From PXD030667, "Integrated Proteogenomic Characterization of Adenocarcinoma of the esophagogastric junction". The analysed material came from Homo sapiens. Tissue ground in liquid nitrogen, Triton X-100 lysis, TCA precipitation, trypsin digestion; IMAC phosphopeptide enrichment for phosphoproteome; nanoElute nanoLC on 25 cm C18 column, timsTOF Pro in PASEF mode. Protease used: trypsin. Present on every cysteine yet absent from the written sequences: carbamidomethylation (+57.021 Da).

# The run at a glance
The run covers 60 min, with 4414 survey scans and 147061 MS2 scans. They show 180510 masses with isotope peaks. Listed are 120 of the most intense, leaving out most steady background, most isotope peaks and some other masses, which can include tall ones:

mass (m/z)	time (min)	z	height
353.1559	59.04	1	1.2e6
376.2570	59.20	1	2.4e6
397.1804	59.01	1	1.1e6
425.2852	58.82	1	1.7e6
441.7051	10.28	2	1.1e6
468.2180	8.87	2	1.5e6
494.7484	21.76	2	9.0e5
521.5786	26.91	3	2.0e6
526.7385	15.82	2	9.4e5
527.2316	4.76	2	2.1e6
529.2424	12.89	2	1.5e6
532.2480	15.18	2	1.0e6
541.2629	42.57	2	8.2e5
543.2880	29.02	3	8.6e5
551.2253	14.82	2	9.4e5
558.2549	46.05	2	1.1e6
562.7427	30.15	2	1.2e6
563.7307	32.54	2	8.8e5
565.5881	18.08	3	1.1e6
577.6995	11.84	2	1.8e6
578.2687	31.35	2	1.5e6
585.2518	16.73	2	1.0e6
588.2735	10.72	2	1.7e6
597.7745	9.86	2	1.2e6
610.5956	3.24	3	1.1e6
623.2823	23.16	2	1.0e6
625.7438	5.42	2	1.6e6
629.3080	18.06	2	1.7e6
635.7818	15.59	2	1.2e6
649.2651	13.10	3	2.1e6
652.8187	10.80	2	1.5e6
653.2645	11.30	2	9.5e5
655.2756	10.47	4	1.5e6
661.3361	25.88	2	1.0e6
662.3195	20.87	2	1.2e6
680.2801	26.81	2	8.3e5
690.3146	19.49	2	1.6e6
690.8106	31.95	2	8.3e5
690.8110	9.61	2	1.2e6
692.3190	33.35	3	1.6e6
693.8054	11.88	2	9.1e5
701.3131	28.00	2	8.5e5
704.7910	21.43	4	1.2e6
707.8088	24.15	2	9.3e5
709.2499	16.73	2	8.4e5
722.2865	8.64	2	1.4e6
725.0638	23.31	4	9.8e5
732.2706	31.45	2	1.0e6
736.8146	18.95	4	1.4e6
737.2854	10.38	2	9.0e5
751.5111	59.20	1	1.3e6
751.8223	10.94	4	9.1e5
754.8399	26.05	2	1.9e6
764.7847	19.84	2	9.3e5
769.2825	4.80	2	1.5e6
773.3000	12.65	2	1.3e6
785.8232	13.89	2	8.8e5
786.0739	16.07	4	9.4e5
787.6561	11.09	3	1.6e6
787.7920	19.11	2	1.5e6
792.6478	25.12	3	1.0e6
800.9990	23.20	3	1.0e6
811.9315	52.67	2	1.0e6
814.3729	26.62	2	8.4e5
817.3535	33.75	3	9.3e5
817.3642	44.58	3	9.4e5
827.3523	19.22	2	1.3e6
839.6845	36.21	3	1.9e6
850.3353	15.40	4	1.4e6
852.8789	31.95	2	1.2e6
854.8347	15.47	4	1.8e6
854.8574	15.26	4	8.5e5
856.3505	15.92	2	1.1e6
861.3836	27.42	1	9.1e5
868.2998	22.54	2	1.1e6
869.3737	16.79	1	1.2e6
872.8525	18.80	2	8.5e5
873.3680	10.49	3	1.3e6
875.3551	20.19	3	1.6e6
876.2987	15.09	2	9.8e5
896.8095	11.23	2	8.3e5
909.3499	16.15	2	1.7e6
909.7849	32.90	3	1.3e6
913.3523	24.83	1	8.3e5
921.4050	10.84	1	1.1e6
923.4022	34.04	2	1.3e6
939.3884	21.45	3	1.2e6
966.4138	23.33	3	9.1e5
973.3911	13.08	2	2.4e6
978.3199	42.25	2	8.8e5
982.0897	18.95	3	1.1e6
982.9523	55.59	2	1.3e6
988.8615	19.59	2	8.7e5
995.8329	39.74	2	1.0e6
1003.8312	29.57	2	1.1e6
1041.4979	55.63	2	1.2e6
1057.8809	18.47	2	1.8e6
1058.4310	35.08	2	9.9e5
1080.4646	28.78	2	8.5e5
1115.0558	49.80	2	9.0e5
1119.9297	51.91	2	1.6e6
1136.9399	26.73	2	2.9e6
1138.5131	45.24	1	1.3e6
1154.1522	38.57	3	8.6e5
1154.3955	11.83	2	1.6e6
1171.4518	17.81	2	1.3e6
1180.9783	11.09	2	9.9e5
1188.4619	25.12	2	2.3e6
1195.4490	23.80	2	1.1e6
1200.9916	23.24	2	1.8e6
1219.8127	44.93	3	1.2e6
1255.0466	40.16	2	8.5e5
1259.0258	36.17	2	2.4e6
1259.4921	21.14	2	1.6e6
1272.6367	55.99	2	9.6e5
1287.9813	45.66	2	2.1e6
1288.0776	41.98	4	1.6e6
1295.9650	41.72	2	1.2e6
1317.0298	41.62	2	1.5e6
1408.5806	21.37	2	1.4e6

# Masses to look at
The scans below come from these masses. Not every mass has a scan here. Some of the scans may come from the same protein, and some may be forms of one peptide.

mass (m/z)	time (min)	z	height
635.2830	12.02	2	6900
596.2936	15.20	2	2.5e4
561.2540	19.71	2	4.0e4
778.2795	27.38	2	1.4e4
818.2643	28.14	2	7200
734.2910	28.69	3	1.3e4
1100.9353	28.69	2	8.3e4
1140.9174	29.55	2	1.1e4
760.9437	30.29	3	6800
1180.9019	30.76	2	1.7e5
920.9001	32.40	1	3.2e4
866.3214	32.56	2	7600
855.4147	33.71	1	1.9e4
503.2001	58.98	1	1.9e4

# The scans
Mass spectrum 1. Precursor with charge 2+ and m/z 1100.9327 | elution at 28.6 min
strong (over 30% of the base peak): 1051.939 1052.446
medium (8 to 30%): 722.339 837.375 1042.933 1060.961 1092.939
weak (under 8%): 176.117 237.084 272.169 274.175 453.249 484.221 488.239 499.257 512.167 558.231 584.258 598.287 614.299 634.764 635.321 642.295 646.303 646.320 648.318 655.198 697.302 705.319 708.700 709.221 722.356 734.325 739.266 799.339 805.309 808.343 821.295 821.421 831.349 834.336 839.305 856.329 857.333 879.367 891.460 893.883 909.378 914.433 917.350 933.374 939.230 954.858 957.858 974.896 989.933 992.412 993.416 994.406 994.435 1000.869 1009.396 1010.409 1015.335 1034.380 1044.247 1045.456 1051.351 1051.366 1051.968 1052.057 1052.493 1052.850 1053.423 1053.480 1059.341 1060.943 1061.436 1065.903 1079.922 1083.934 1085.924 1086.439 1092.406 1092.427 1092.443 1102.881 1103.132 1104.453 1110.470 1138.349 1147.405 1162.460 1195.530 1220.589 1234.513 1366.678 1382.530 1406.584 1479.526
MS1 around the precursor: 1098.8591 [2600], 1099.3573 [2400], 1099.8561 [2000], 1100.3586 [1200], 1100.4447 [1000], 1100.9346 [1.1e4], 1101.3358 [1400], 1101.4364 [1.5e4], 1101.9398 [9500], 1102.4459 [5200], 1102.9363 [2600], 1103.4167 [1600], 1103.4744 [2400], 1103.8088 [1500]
Explained peaks: 272.169 [y2+ +PR] | 488.239 [y4+ +SE] | 635.321 [y5+ +F] | 722.339 [y6+ +S] | 837.375 [y7+ +D] | 1110.470 [y10+ +ASD] | 856.329 [y14++] | 1000.869 [y17++ +SSD] | 646.320 [b6+] | 1162.460 [b10+] | 1479.526 [b13+ +SDD] | 857.333 [b15++ +SF] | 705.319 [y6-NH3+] | 1092.443 [y10-H2O+] | 993.416 [b9-H3PO4+] | 808.343 [b15-H3PO4++] | 1051.939 [p-H3PO4++] | 1092.427 [p-NH3++] | 1052.446 [p-H3PO4++ 13C]
Top candidate: LSSSDRYS[Phospho]DASDDSFSEPR (prob. 0.85) or LSSSDRY[Phospho]SDASDDSFSEPR (prob. 0.10) or LSSSDRYSDAS[Phospho]DDSFSEPR (prob. 0.05)
These differ only in where the modification sits.
Source protein: CTP synthase 2 (CTPS2, Q9NRF8)

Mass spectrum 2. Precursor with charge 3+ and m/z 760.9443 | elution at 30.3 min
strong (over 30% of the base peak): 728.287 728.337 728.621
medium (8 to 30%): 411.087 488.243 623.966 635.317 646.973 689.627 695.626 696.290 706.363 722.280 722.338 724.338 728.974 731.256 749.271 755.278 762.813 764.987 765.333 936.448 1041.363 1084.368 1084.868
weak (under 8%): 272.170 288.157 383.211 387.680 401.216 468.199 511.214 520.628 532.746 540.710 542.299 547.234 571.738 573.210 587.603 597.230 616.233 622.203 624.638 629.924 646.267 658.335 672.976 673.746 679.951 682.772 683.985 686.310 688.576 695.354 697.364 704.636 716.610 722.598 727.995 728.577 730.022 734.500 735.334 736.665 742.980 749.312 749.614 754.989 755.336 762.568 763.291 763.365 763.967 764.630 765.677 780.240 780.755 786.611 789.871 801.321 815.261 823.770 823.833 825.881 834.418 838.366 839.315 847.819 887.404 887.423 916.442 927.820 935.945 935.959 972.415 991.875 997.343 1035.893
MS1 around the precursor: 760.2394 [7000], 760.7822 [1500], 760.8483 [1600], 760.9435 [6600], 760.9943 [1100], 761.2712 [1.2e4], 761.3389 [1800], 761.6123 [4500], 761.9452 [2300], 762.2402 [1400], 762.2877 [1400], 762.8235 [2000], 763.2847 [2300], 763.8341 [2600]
Explained peaks: 272.170 [y2+ +PR] | 401.216 [y3+ +E] | 488.243 [y4+ +S] | 635.317 [y5+ +F] | 722.338 [y6+ +S] | 997.343 [y16++] | 1084.368 [y18++ +SS] | 288.157 [b3+ +LSS] | 780.240 [b13++] | 823.770 [b14++ +S] | 383.211 [y3-H2O+] | 468.199 [y8-NH3++] | 511.214 [y9-H3PO4++] | 991.875 [y17-H3PO4++] | 532.746 [b10-H3PO4++] | 573.210 [b10-NH3++] | 616.233 [b11-H3PO4++] | 673.746 [b12-H3PO4++] | 731.256 [b13-H3PO4++] | 815.261 [b14-NH3++] | 728.287 [p-H3PO4+++] | 755.278 [p-NH3+++] | 728.621 [p-H3PO4+++ 13C] | 1084.868 [y18++ 13C]
Top candidate: LSSSDRYS[Phospho]DAS[Phospho]DDSFSEPR (prob. 0.35) or LSSS[Phospho]DRYSDAS[Phospho]DDSFSEPR (prob. 0.20) or LSSS[Phospho]DRYS[Phospho]DASDDSFSEPR (prob. 0.10) or LSSSDRY[Phospho]SDAS[Phospho]DDSFSEPR (prob. 0.10)
These differ only in where the modification sits.
Source protein: CTP synthase 2 (CTPS2, Q9NRF8), if the peptide is right

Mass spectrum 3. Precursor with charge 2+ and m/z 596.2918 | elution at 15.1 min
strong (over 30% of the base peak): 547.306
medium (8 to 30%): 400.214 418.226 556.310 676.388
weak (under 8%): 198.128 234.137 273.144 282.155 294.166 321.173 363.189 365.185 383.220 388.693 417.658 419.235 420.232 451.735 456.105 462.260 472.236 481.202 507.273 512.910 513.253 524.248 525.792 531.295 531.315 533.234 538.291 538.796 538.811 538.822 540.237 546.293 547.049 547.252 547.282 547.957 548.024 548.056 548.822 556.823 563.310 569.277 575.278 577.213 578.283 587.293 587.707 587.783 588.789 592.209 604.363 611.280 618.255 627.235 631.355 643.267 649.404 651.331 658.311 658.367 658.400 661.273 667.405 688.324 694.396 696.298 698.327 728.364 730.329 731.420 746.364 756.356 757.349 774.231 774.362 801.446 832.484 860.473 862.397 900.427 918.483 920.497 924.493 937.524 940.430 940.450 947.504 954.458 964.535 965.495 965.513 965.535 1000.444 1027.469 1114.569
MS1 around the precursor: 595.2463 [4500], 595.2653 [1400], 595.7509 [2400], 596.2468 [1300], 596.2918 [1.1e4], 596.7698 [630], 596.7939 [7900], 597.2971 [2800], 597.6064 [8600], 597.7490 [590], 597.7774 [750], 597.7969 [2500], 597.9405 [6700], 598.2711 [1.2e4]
Explained peaks: 321.173 [y3+ +SSK] | 418.226 [y4+ +P] | 531.315 [y5+ +L] | 731.420 [y7+ +VT] | 294.166 [b2+ +RH] | 661.273 [b5+ +S[Phospho]VT] | 774.362 [b6+ +L] | 400.214 [y4-H2O+] | 363.189 [b3-H3PO4+] | 462.260 [b4-H3PO4+] | 563.310 [b5-H3PO4+] | 643.267 [b5-H2O+] | 282.155 [b5-H3PO4++] | 676.388 [b6-H3PO4+] | 756.356 [b6-H2O+] | 757.349 [b6-NH3+] | 860.473 [b8-H3PO4+] | 940.430 [b8-H2O+] | 947.504 [b9-H3PO4+] | 1027.469 [b9-H2O+] | 746.364 [a6+] | 547.306 [p-H3PO4++] | 587.293 [p-H2O++] | 587.783 [p-NH3++] | 481.202 [S[Phospho]VTL internal]
Top candidate: RHS[Phospho]VTLPSSK (prob. 0.99)
Source protein: mRNA decay activator protein ZFP36L1 (ZFP36L1, Q07352)

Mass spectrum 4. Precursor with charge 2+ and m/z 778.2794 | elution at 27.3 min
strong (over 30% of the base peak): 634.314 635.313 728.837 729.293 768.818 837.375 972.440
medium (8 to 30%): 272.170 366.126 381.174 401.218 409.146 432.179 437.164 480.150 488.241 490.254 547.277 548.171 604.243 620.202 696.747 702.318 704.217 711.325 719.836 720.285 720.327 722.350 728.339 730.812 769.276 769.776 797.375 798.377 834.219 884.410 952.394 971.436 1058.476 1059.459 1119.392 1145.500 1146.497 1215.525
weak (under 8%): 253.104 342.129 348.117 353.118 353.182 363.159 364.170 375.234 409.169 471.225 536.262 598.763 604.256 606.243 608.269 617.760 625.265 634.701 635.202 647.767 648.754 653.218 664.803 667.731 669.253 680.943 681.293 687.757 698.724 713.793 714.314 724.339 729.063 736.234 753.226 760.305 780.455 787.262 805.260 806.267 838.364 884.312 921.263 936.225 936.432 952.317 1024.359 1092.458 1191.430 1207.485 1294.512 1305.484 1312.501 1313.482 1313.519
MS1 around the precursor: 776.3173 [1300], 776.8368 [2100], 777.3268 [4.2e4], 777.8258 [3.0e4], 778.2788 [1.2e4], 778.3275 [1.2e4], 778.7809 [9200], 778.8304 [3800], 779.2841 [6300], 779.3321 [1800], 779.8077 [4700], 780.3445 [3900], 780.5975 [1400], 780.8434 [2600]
Against scan 1, the neutral mass is about 645.31 Da lighter. The peaks in common include scan 1's y2+, y4+, y5+, y6+ and y7+. Moved by the same mass: scan 1's b13+ to 834.219 (b7+ here).
Explained peaks: 272.170 [y2+ +PR] | 401.218 [y3+ +E] | 488.241 [y4+ +S] | 635.313 [y5+ +F] | 722.350 [y6+ +S] | 837.375 [y7+ +D] | 952.394 [y8+ +D] | 1119.392 [y9+ +S[Phospho]] | 1305.484 [y11+ +DA] | 696.747 [y12++ +S] | 366.126 [b3+ +YSD] | 437.164 [b4+ +A] | 834.219 [b7+ +S[Phospho]DD] | 921.263 [b8+ +S] | 471.225 [y4-NH3+] | 1092.458 [y10-H3PO4+] | 1207.485 [y11-H3PO4+] | 604.243 [y11-H3PO4++] | 1294.512 [y12-H3PO4+] | 647.767 [y12-H3PO4++] | 687.757 [y12-H2O++] | 348.117 [b3-H2O+] | 736.234 [b7-H3PO4+] | 409.169 [a4+] | 729.293 [p-H3PO4++] | 769.276 [p-H2O++] | 769.776 [p-NH3++]
Top candidate: YSDAS[Phospho]DDSFSEPR (prob. 0.99)
Source protein: CTP synthase 2 (CTPS2, Q9NRF8)

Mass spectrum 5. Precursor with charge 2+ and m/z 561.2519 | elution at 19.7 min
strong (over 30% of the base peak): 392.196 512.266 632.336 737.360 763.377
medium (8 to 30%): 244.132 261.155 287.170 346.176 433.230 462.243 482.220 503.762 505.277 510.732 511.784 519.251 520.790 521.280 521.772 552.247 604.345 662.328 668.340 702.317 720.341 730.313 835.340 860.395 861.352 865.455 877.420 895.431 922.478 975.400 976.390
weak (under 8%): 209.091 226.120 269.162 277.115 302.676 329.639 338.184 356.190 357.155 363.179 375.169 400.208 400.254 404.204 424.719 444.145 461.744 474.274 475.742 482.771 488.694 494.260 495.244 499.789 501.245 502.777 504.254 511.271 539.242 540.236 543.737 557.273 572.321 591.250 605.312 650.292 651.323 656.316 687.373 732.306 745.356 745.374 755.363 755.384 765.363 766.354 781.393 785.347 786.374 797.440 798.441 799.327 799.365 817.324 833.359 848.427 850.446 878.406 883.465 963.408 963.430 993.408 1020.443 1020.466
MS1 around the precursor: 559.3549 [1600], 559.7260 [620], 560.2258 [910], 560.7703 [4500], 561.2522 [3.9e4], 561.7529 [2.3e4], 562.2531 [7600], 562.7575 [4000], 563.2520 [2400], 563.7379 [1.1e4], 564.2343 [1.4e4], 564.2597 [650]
Explained peaks: 261.155 [y2+ +NK] | 392.196 [y3+ +M] | 505.277 [y4+ +L] | 668.340 [y5+ +Y] | 835.340 [y6+ +S[Phospho]] | 963.430 [y7+ +K] | 482.220 [y7++] | 1020.466 [y8+ +G] | 510.732 [y8++] | 287.170 [b3+ +TGK] | 730.313 [b6+ +S[Phospho]YL] | 861.352 [b7+ +M] | 975.400 [b8+ +N] | 244.132 [y2-NH3+] | 375.169 [y3-NH3+] | 651.323 [y5-NH3+] | 737.360 [y6-H3PO4+] | 817.324 [y6-H2O+] | 865.455 [y7-H3PO4+] | 433.230 [y7-H3PO4++] | 922.478 [y8-H3PO4+] | 461.744 [y8-H3PO4++] | 269.162 [b3-H2O+] | 356.190 [b4-H3PO4+] | 519.251 [b5-H3PO4+] | 632.336 [b6-H3PO4+] | 763.377 [b7-H3PO4+] | 877.420 [b8-H3PO4+] | 702.317 [a6+] | 833.359 [a7+] | 512.266 [p-H3PO4++] | 552.247 [p-H2O++]
Top candidate: TGKS[Phospho]YLMNK (prob. 0.99)
Source protein: Guanylate-binding protein 1 (GBP1, P32455) (or a close relative)

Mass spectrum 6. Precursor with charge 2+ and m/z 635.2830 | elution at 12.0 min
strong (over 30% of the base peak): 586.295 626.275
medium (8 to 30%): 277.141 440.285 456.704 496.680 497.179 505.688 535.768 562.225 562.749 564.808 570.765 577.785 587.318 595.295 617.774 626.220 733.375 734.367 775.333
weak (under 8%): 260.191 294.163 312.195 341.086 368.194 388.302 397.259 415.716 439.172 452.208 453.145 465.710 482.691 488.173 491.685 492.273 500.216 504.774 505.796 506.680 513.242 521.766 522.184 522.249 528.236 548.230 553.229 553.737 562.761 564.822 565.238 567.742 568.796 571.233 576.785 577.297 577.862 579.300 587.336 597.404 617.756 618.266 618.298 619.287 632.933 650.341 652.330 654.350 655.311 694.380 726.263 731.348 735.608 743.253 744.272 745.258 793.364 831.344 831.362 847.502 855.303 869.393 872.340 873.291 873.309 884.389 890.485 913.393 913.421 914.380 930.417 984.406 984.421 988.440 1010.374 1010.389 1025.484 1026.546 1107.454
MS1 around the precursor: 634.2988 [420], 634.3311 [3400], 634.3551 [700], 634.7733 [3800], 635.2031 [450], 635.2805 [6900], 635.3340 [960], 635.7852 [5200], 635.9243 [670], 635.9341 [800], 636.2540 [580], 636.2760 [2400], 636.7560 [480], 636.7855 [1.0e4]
Explained peaks: 397.259 [y3+ +HLK] | 654.350 [y5+ +QE] | 984.421 [y7+ +S[Phospho]Y] | 570.765 [y8++ +R] | 453.145 [b3+ +ERS[Phospho]] | 744.272 [b5+ +YQ] | 873.309 [b6+ +E] | 1010.374 [b7+ +H] | 505.688 [b7++] | 562.225 [b8++ +L] | 521.766 [y8-H3PO4++] | 726.263 [b5-H2O+] | 775.333 [b6-H3PO4+] | 855.303 [b6-H2O+] | 456.704 [b7-H3PO4++] | 496.680 [b7-H2O++] | 497.179 [b7-NH3++] | 1025.484 [b8-H3PO4+] | 513.242 [b8-H3PO4++] | 553.229 [b8-H2O++] | 586.295 [p-H3PO4++] | 626.275 [p-H2O++]
Top candidate: ERS[Phospho]YQEHLK (prob. 0.99)
Source protein: Guanylate-binding protein 1 (GBP1, P32455)

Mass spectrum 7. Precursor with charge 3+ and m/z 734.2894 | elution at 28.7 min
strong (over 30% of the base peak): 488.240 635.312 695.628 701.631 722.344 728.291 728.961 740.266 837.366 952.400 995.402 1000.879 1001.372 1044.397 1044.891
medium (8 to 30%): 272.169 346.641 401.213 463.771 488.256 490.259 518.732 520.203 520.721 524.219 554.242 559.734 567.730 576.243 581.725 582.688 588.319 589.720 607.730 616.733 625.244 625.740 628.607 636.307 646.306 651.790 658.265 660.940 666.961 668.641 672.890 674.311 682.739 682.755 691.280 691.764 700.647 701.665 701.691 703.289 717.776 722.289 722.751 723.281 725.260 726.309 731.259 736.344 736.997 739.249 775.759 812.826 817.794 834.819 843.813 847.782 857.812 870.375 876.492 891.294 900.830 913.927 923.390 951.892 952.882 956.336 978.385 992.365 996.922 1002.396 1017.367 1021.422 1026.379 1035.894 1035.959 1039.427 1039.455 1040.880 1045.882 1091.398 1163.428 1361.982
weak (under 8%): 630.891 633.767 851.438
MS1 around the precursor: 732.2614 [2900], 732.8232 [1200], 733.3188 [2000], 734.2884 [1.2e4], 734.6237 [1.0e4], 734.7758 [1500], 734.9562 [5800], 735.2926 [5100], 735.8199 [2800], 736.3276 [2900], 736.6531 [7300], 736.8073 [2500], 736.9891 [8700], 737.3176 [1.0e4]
Same neutral mass as scan 1, at another charge and at about the same time. Shared peaks include that scan's b6+, y2+, y4+, y5+, y6+, y7+ and y17++.
Explained peaks: 272.169 [y2+ +PR] | 401.213 [y3+ +E] | 488.240 [y4+ +S] | 635.312 [y5+ +F] | 722.344 [y6+ +S] | 837.366 [y7+ +D] | 952.400 [y8+ +D] | 1039.427 [y9+ +S] | 1000.879 [y17++] | 1044.397 [y18++ +S] | 646.306 [b6+] | 1091.398 [b9+ +YS[Phospho]D] | 581.725 [b10++ +A] | 625.244 [b11++ +S] | 682.755 [b12++ +D] | 740.266 [b13++ +D] | 900.830 [b16++ +SFS] | 1021.422 [y9-H2O+] | 951.892 [y17-H3PO4++] | 992.365 [y17-NH3++] | 995.402 [y18-H3PO4++] | 1035.894 [y18-NH3++] | 576.243 [b11-H3PO4++] | 616.733 [b11-NH3++] | 633.767 [b12-H3PO4++] | 691.280 [b13-H3PO4++] | 731.259 [b13-H2O++] | 956.336 [b17-H2O++] | 701.631 [p-H3PO4+++] | 728.291 [p-H2O+++] | 1001.372 [y17++ 13C] | 1044.891 [y18++ 13C]
Top candidate: LSSSDRYS[Phospho]DASDDSFSEPR (prob. 0.80) or LSSS[Phospho]DRYSDASDDSFSEPR (prob. 0.10) or LSS[Phospho]SDRYSDASDDSFSEPR (prob. 0.05)
These differ only in where the modification sits.
Source protein: CTP synthase 2 (CTPS2, Q9NRF8)

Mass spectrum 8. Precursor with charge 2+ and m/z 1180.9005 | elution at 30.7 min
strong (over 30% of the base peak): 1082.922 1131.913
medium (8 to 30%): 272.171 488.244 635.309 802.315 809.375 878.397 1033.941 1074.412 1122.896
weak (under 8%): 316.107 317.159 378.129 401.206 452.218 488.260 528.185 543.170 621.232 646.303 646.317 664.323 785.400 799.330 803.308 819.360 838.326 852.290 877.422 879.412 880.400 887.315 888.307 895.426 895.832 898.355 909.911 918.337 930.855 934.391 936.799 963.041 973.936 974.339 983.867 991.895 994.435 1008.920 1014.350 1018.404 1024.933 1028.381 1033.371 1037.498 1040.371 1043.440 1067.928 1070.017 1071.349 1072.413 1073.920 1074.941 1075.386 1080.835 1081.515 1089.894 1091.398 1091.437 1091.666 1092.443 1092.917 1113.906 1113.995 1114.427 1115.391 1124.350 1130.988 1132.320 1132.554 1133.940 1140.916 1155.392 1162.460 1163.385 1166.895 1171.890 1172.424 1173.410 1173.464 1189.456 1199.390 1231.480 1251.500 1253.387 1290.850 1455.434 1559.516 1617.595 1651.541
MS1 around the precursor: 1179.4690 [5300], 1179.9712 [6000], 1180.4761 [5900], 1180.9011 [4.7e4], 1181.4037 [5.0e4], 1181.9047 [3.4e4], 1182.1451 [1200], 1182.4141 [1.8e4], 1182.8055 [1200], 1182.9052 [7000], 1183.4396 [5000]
Relative to scan 1, the neutral mass is about 159.94 Da heavier. Recurring here: that scan's b6+, b10+, y2+, y4+ and y5+. Moved by the same mass, divided by the ion's charge: scan 1's y17++ to 1080.835.
Explained peaks: 272.171 [y2+ +PR] | 488.244 [y4+ +SE] | 635.309 [y5+ +F] | 802.315 [y6+ +S[Phospho]] | 1080.835 [y17++] | 1124.350 [y18++ +S] | 646.317 [b6+] | 809.375 [b7+ +Y] | 1091.398 [b9+ +S[Phospho]D] | 1162.460 [b10+ +A] | 1559.516 [b13+ +S[Phospho]DD] | 819.360 [y7-H3PO4+] | 934.391 [y8-H3PO4+] | 1014.350 [y8-H2O+] | 1172.424 [y10-H3PO4+] | 1253.387 [y10-NH3+] | 887.315 [y14-H3PO4++] | 1075.386 [y18-H3PO4++] | 878.397 [b8-H3PO4+] | 1231.480 [b11-H3PO4+] | 888.307 [b15-H3PO4++] | 1131.913 [p-H3PO4++] | 1171.890 [p-H2O++]
Top candidate: LSSSDRYS[Phospho]DAS[Phospho]DDS[Phospho]FSEPR (prob. 0.95)
Source protein: CTP synthase 2 (CTPS2, Q9NRF8)

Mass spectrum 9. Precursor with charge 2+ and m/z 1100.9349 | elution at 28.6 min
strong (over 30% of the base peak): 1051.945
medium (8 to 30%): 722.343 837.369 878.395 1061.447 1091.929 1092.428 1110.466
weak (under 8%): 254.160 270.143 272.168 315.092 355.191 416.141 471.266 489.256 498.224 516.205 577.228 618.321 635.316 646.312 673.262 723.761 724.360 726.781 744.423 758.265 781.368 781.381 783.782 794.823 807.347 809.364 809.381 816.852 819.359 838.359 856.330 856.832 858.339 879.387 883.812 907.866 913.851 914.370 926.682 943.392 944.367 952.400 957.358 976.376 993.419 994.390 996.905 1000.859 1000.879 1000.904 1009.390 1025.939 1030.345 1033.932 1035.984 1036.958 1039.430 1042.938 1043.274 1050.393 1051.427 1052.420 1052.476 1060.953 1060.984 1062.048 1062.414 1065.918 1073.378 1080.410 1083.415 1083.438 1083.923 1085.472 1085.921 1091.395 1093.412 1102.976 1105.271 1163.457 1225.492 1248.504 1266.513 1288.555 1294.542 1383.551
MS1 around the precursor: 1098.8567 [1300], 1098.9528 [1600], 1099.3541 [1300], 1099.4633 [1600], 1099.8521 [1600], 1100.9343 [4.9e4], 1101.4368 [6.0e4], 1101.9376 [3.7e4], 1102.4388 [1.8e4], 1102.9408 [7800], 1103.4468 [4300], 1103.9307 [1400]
The same precursor as scan 1 and at about the same time. The peaks in common include scan 1's b6+, y2+, y5+, y6+, y7+, y10+, y14++ and y17++.
Explained peaks: 272.168 [y2+ +PR] | 635.316 [y5+ +FSE] | 722.343 [y6+ +S] | 837.369 [y7+ +D] | 952.400 [y8+ +D] | 1039.430 [y9+ +S] | 1110.466 [y10+ +A] | 1225.492 [y11+ +D] | 856.330 [y14++ +RYS[Phospho]] | 913.851 [y15++ +D] | 957.358 [y16++ +S] | 1000.879 [y17++ +S] | 646.312 [b6+] | 809.381 [b7+ +Y] | 976.376 [b8+ +S[Phospho]] | 1091.395 [b9+ +D] | 783.782 [b14++] | 254.160 [y2-H2O+] | 819.359 [y7-H2O+] | 807.347 [y14-H3PO4++] | 270.143 [b3-H2O+] | 878.395 [b8-H3PO4+] | 993.419 [b9-H3PO4+] | 1073.378 [b9-H2O+] | 1266.513 [b12-H3PO4+] | 618.321 [a6+] | 781.381 [a7+] | 1051.945 [p-H3PO4++] | 1091.929 [p-H2O++] | 1092.428 [p-NH3++] | 856.832 [y14++ 13C]
Top candidate: LSSSDRYS[Phospho]DASDDSFSEPR (prob. 0.99)
Source protein: CTP synthase 2 (CTPS2, Q9NRF8)

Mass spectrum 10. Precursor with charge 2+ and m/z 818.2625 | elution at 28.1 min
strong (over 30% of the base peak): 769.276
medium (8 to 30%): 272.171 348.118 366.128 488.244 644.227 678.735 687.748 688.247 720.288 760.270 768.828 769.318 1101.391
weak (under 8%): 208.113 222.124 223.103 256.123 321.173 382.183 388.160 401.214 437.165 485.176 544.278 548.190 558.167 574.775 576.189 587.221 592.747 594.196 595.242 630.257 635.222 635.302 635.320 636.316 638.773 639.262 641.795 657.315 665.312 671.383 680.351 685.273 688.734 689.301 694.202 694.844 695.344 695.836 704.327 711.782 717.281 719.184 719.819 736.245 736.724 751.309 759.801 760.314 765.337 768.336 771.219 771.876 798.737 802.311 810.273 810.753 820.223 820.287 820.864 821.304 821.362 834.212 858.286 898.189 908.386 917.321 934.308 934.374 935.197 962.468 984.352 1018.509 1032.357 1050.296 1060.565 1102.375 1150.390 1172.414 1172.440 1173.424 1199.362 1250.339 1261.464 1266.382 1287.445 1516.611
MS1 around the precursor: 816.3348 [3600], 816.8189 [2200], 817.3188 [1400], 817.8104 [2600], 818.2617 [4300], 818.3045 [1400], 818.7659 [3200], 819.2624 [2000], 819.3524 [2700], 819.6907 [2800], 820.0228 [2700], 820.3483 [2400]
Relative to scan 4, this peptide measures about 79.97 Da heavier. Recurring here: scan 4's b3+, b4+, b7+, y2+, y3+, y4+ and y5+. Shifted by that mass, divided by the ion's charge: that scan's y6+ to 802.311, y8+ to 1032.357, y9+ to 1199.362, y12++ to 736.724.
Explained peaks: 272.171 [y2+ +PR] | 401.214 [y3+ +E] | 488.244 [y4+ +S] | 635.320 [y5+ +F] | 802.311 [y6+ +S[Phospho]] | 1032.357 [y8+ +DD] | 1199.362 [y9+ +S[Phospho]] | 736.724 [y12++ +SDA] | 366.128 [b3+ +YSD] | 437.165 [b4+ +A] | 719.184 [b6+ +S[Phospho]D] | 834.212 [b7+ +D] | 704.327 [y6-H3PO4+] | 934.374 [y8-H3PO4+] | 1101.391 [y9-H3PO4+] | 1172.414 [y10-H3PO4+] | 1287.445 [y11-H3PO4+] | 644.227 [y11-H3PO4++] | 687.748 [y12-H3PO4++] | 348.118 [b3-H2O+] | 736.245 [b7-H3PO4+] | 1050.296 [b9-H3PO4+] | 1266.382 [b11-H3PO4+] | 769.276 [p-H3PO4++] | 688.247 [y12-H3PO4++ 13C] | 1173.424 [y10-H3PO4+ 13C]
Top candidate: YSDAS[Phospho]DDS[Phospho]FSEPR (prob. 0.99)
Source protein: CTP synthase 2 (CTPS2, Q9NRF8)

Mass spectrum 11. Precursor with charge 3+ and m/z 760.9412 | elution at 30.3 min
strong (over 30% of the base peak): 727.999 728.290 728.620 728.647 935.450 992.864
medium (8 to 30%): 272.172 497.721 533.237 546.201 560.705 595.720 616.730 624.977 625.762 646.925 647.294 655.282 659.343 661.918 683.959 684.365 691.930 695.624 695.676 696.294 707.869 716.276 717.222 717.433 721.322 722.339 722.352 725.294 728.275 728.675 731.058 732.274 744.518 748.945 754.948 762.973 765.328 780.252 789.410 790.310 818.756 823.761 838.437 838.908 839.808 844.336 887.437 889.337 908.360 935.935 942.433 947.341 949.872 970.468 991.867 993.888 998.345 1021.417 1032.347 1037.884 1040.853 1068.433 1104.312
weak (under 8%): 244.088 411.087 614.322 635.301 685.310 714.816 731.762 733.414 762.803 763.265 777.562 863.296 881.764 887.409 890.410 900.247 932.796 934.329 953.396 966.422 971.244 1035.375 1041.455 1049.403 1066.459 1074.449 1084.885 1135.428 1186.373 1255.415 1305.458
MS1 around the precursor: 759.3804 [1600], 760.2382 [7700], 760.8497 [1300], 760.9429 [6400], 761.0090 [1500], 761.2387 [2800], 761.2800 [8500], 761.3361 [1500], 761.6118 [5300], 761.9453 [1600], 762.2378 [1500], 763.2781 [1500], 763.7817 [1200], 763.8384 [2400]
Explained peaks: 272.172 [y2+ +PR] | 722.352 [y6+] | 595.720 [y10++] | 1305.458 [y11+ +D] | 1040.853 [y17++] | 889.337 [b7+] | 546.201 [b9++ +SD] | 780.252 [b13++] | 823.761 [b14++ +S] | 1021.417 [y9-H3PO4+] | 908.360 [y16-H3PO4++] | 991.867 [y17-H3PO4++] | 1032.347 [y17-NH3++] | 1035.375 [y18-H3PO4++] | 728.290 [p-H3PO4+++] | 754.948 [p-H2O+++]
Top candidate: LSS[Phospho]SDRYSDAS[Phospho]DDSFSEPR (prob. 0.40) or LSSS[Phospho]DRYSDAS[Phospho]DDSFSEPR (prob. 0.25) or LSSSDRY[Phospho]SDAS[Phospho]DDSFSEPR (prob. 0.10) or LSSSDRYS[Phospho]DAS[Phospho]DDSFSEPR (prob. 0.10)
These differ only in where the modification sits.
Source protein: CTP synthase 2 (CTPS2, Q9NRF8)

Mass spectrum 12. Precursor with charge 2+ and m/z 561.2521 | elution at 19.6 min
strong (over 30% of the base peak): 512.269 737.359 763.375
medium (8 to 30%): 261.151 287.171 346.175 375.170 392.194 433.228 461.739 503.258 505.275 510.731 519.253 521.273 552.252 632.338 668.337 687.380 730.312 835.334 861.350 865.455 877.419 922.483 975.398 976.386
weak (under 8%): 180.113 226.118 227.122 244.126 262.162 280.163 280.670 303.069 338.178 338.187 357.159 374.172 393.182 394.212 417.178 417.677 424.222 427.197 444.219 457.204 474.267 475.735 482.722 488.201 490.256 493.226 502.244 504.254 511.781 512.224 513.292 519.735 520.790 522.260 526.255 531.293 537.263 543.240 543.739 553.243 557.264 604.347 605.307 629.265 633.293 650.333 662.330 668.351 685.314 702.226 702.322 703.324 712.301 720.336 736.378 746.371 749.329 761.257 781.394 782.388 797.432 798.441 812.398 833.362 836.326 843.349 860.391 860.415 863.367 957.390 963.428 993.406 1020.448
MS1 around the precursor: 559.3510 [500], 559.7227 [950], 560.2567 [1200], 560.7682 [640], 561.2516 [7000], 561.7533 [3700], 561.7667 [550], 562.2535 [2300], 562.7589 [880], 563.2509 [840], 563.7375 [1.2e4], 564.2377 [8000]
The same precursor as scan 5 and at about the same time. The peaks in common include that scan's y2+, y3+, y4+, y5+, y6+, y7+, y8+ and y8++.
Explained peaks: 261.151 [y2+ +NK] | 392.194 [y3+ +M] | 505.275 [y4+ +L] | 668.337 [y5+ +Y] | 835.334 [y6+ +S[Phospho]] | 963.428 [y7+ +K] | 1020.448 [y8+ +G] | 510.731 [y8++] | 287.171 [b3+ +TGK] | 730.312 [b6+ +S[Phospho]YL] | 861.350 [b7+ +M] | 975.398 [b8+ +N] | 488.201 [b8++] | 244.126 [y2-NH3+] | 375.170 [y3-NH3+] | 737.359 [y6-H3PO4+] | 865.455 [y7-H3PO4+] | 433.228 [y7-H3PO4++] | 922.483 [y8-H3PO4+] | 461.739 [y8-H3PO4++] | 519.253 [b5-H3PO4+] | 632.338 [b6-H3PO4+] | 712.301 [b6-H2O+] | 763.375 [b7-H3PO4+] | 843.349 [b7-H2O+] | 877.419 [b8-H3PO4+] | 957.390 [b8-H2O+] | 512.269 [p-H3PO4++] | 552.252 [p-H2O++]
Top candidate: TGKS[Phospho]YLMNK (prob. 0.99)
Source protein: Guanylate-binding protein 1 (GBP1, P32455) (or a close relative)

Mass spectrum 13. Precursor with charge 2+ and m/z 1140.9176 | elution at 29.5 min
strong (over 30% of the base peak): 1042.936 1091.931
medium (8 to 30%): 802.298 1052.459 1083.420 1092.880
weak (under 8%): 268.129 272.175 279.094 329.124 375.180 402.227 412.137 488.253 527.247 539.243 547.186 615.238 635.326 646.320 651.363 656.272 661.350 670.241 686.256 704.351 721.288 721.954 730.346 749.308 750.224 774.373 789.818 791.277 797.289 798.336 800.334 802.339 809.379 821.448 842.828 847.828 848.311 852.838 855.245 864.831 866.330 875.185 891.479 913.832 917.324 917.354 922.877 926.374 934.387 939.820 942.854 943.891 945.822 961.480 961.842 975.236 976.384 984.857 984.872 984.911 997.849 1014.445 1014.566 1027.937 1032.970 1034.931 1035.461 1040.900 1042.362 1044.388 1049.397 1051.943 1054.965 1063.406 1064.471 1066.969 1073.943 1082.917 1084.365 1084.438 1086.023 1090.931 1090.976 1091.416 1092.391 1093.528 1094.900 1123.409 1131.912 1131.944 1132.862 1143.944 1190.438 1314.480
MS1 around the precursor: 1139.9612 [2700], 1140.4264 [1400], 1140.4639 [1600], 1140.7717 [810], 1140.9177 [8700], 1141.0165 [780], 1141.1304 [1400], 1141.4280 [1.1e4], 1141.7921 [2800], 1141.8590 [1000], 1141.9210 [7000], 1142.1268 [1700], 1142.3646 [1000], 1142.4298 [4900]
Compared with scan 9, this peptide measures about 79.97 Da heavier. Recurring here: that scan's b6+, b7+, b8+, b9+, y2+ and y5+. Shifted by that mass: scan 9's y6+ to 802.298, y7+ to 917.354, y10+ to 1190.438.
Explained peaks: 272.175 [y2+ +PR] | 488.253 [y4+ +SE] | 635.326 [y5+ +F] | 802.298 [y6+ +S[Phospho]] | 917.354 [y7+ +D] | 1190.438 [y10+ +ASD] | 1084.365 [y18++] | 375.180 [b4+] | 646.320 [b6+ +DR] | 809.379 [b7+ +Y] | 976.384 [b8+ +S[Phospho]] | 1091.416 [b9+ +D] | 704.351 [y6-H3PO4+] | 934.387 [y8-H3PO4+] | 1064.471 [b10-H3PO4+] | 848.311 [b15-H3PO4++] | 1091.931 [p-H3PO4++] | 1131.912 [p-H2O++]
Top candidate: LSSSDRYS[Phospho]DASDDS[Phospho]FSEPR (prob. 0.80) or LSSSDRYS[Phospho]DASDDSFS[Phospho]EPR (prob. 0.05)
These differ only in where the modification sits.
Source protein: CTP synthase 2 (CTPS2, Q9NRF8)

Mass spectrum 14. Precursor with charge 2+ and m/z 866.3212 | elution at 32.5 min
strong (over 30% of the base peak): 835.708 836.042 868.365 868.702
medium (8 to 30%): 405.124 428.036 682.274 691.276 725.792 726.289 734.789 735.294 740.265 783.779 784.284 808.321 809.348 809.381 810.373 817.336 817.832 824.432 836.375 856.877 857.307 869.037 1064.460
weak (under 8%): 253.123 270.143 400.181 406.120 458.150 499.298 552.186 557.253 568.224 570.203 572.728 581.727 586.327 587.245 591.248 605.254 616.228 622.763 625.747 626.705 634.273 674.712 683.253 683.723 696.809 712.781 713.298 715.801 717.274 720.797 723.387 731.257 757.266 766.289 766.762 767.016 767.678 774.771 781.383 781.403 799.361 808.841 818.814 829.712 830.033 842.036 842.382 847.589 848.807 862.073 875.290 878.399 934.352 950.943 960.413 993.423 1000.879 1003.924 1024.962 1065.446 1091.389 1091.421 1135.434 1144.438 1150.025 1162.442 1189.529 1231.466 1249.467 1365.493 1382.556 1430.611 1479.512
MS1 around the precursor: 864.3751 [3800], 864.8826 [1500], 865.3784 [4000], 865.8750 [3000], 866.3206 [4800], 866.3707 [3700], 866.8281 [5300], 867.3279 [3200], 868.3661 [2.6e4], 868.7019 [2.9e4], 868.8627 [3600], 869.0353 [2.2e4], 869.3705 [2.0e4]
Against scan 9, the neutral mass is about 469.23 Da lighter. Recurring here: scan 9's b7+, b9+ and b14++. Shifted by that mass: scan 9's y9+ to 570.203 (y5+ here).
Explained peaks: 570.203 [y5+] | 809.381 [b7+] | 1091.389 [b9+ +S[Phospho]D] | 1162.442 [b10+ +A] | 581.727 [b10++] | 1249.467 [b11+ +S] | 1479.512 [b13+ +DD] | 740.265 [b13++] | 783.779 [b14++ +S] | 552.186 [y5-H2O+] | 717.274 [y13-H3PO4++] | 757.266 [y13-H2O++] | 270.143 [b3-H2O+] | 878.399 [b8-H3PO4+] | 993.423 [b9-H3PO4+] | 1064.460 [b10-H3PO4+] | 1144.438 [b10-H2O+] | 572.728 [b10-H2O++] | 1231.466 [b11-H2O+] | 616.228 [b11-H2O++] | 691.276 [b13-H3PO4++] | 731.257 [b13-H2O++] | 734.789 [b14-H3PO4++] | 774.771 [b14-H2O++] | 781.383 [a7+] | 817.336 [p-H3PO4++] | 857.307 [p-H2O++] | 405.124 [SDDS internal] | 735.294 [b14-H3PO4++ 13C] | 784.284 [b14++ 13C] | 817.832 [p-H3PO4++ 13C]
Top candidate: LSSSDRYS[Phospho]DASDDSF (prob. 0.98)
Source protein: CTP synthase 2 (CTPS2, Q9NRF8)

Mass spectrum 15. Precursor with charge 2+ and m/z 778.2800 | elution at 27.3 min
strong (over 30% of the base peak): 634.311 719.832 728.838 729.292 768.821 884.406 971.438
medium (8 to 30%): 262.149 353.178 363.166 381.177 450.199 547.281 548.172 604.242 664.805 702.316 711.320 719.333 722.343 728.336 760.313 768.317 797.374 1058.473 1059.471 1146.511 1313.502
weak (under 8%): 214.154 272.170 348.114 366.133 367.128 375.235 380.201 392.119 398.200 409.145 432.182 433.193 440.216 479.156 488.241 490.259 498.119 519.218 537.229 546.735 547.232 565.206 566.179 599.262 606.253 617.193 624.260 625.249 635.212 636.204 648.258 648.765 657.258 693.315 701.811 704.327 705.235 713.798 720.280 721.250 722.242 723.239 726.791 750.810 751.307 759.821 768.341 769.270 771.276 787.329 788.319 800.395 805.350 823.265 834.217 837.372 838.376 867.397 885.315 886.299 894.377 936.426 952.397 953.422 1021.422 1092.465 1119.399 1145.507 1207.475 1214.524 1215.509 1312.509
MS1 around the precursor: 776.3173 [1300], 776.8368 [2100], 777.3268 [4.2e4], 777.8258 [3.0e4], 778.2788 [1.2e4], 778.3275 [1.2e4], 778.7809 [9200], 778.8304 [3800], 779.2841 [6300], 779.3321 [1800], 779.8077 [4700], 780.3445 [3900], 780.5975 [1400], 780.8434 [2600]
Same precursor as scan 4 and at about the same time. Shared peaks include that scan's b3+, b7+, y2+, y4+, y6+, y7+, y8+ and y9+.
Explained peaks: 272.170 [y2+ +PR] | 488.241 [y4+ +SE] | 722.343 [y6+ +SF] | 837.372 [y7+ +D] | 952.397 [y8+ +D] | 1119.399 [y9+ +S[Phospho]] | 366.133 [b3+ +YSD] | 834.217 [b7+] | 704.327 [y6-H2O+] | 1021.422 [y9-H3PO4+] | 1092.465 [y10-H3PO4+] | 546.735 [y10-H3PO4++] | 1207.475 [y11-H3PO4+] | 604.242 [y11-H3PO4++] | 348.114 [b3-H2O+] | 823.265 [b8-H3PO4+] | 729.292 [p-H3PO4++] | 769.270 [p-H2O++] | 547.232 [y10-H3PO4++ 13C]
Top candidate: YSDAS[Phospho]DDSFSEPR (prob. 0.90)
Source protein: CTP synthase 2 (CTPS2, Q9NRF8)

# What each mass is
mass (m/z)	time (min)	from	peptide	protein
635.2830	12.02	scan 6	ERS[Phospho]YQEHLK	GBP1
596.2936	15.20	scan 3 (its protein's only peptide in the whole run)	RHS[Phospho]VTLPSSK	ZFP36L1 (rests on one peptide)
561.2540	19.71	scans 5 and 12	TGKS[Phospho]YLMNK	GBP1 (or a close relative)
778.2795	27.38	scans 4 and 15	YSDAS[Phospho]DDSFSEPR	CTPS2
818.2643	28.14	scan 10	YSDAS[Phospho]DDS[Phospho]FSEPR	CTPS2
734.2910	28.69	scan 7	LSSSDRYS[Phospho]DASDDSFSEPR (site uncertain)	CTPS2
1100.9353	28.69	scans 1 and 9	LSSSDRYS[Phospho]DASDDSFSEPR	CTPS2
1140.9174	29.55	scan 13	LSSSDRYS[Phospho]DASDDS[Phospho]FSEPR (site uncertain)	CTPS2
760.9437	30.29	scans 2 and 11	LSS[Phospho]SDRYSDAS[Phospho]DDSFSEPR (site uncertain)	CTPS2
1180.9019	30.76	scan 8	LSSSDRYS[Phospho]DAS[Phospho]DDS[Phospho]FSEPR	CTPS2
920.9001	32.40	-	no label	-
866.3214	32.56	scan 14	LSSSDRYS[Phospho]DASDDSF	CTPS2
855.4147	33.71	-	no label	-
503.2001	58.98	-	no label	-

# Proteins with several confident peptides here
- Scans 1, 4, 7, 8, 9, 10, 11, 13, 14 and 15: 3 peptides of CTP synthase 2 (CTPS2, Q9NRF8). These scans cover residues 561-579 of its 586 residues. Scan 2 may belong here too.
- Scans 5, 6 and 12: 2 peptides of Guanylate-binding protein 1 (GBP1, P32455). These scans cover residues 49-57 and 521-529 of its 592 residues. 1 of the peptides could also come from a close relative.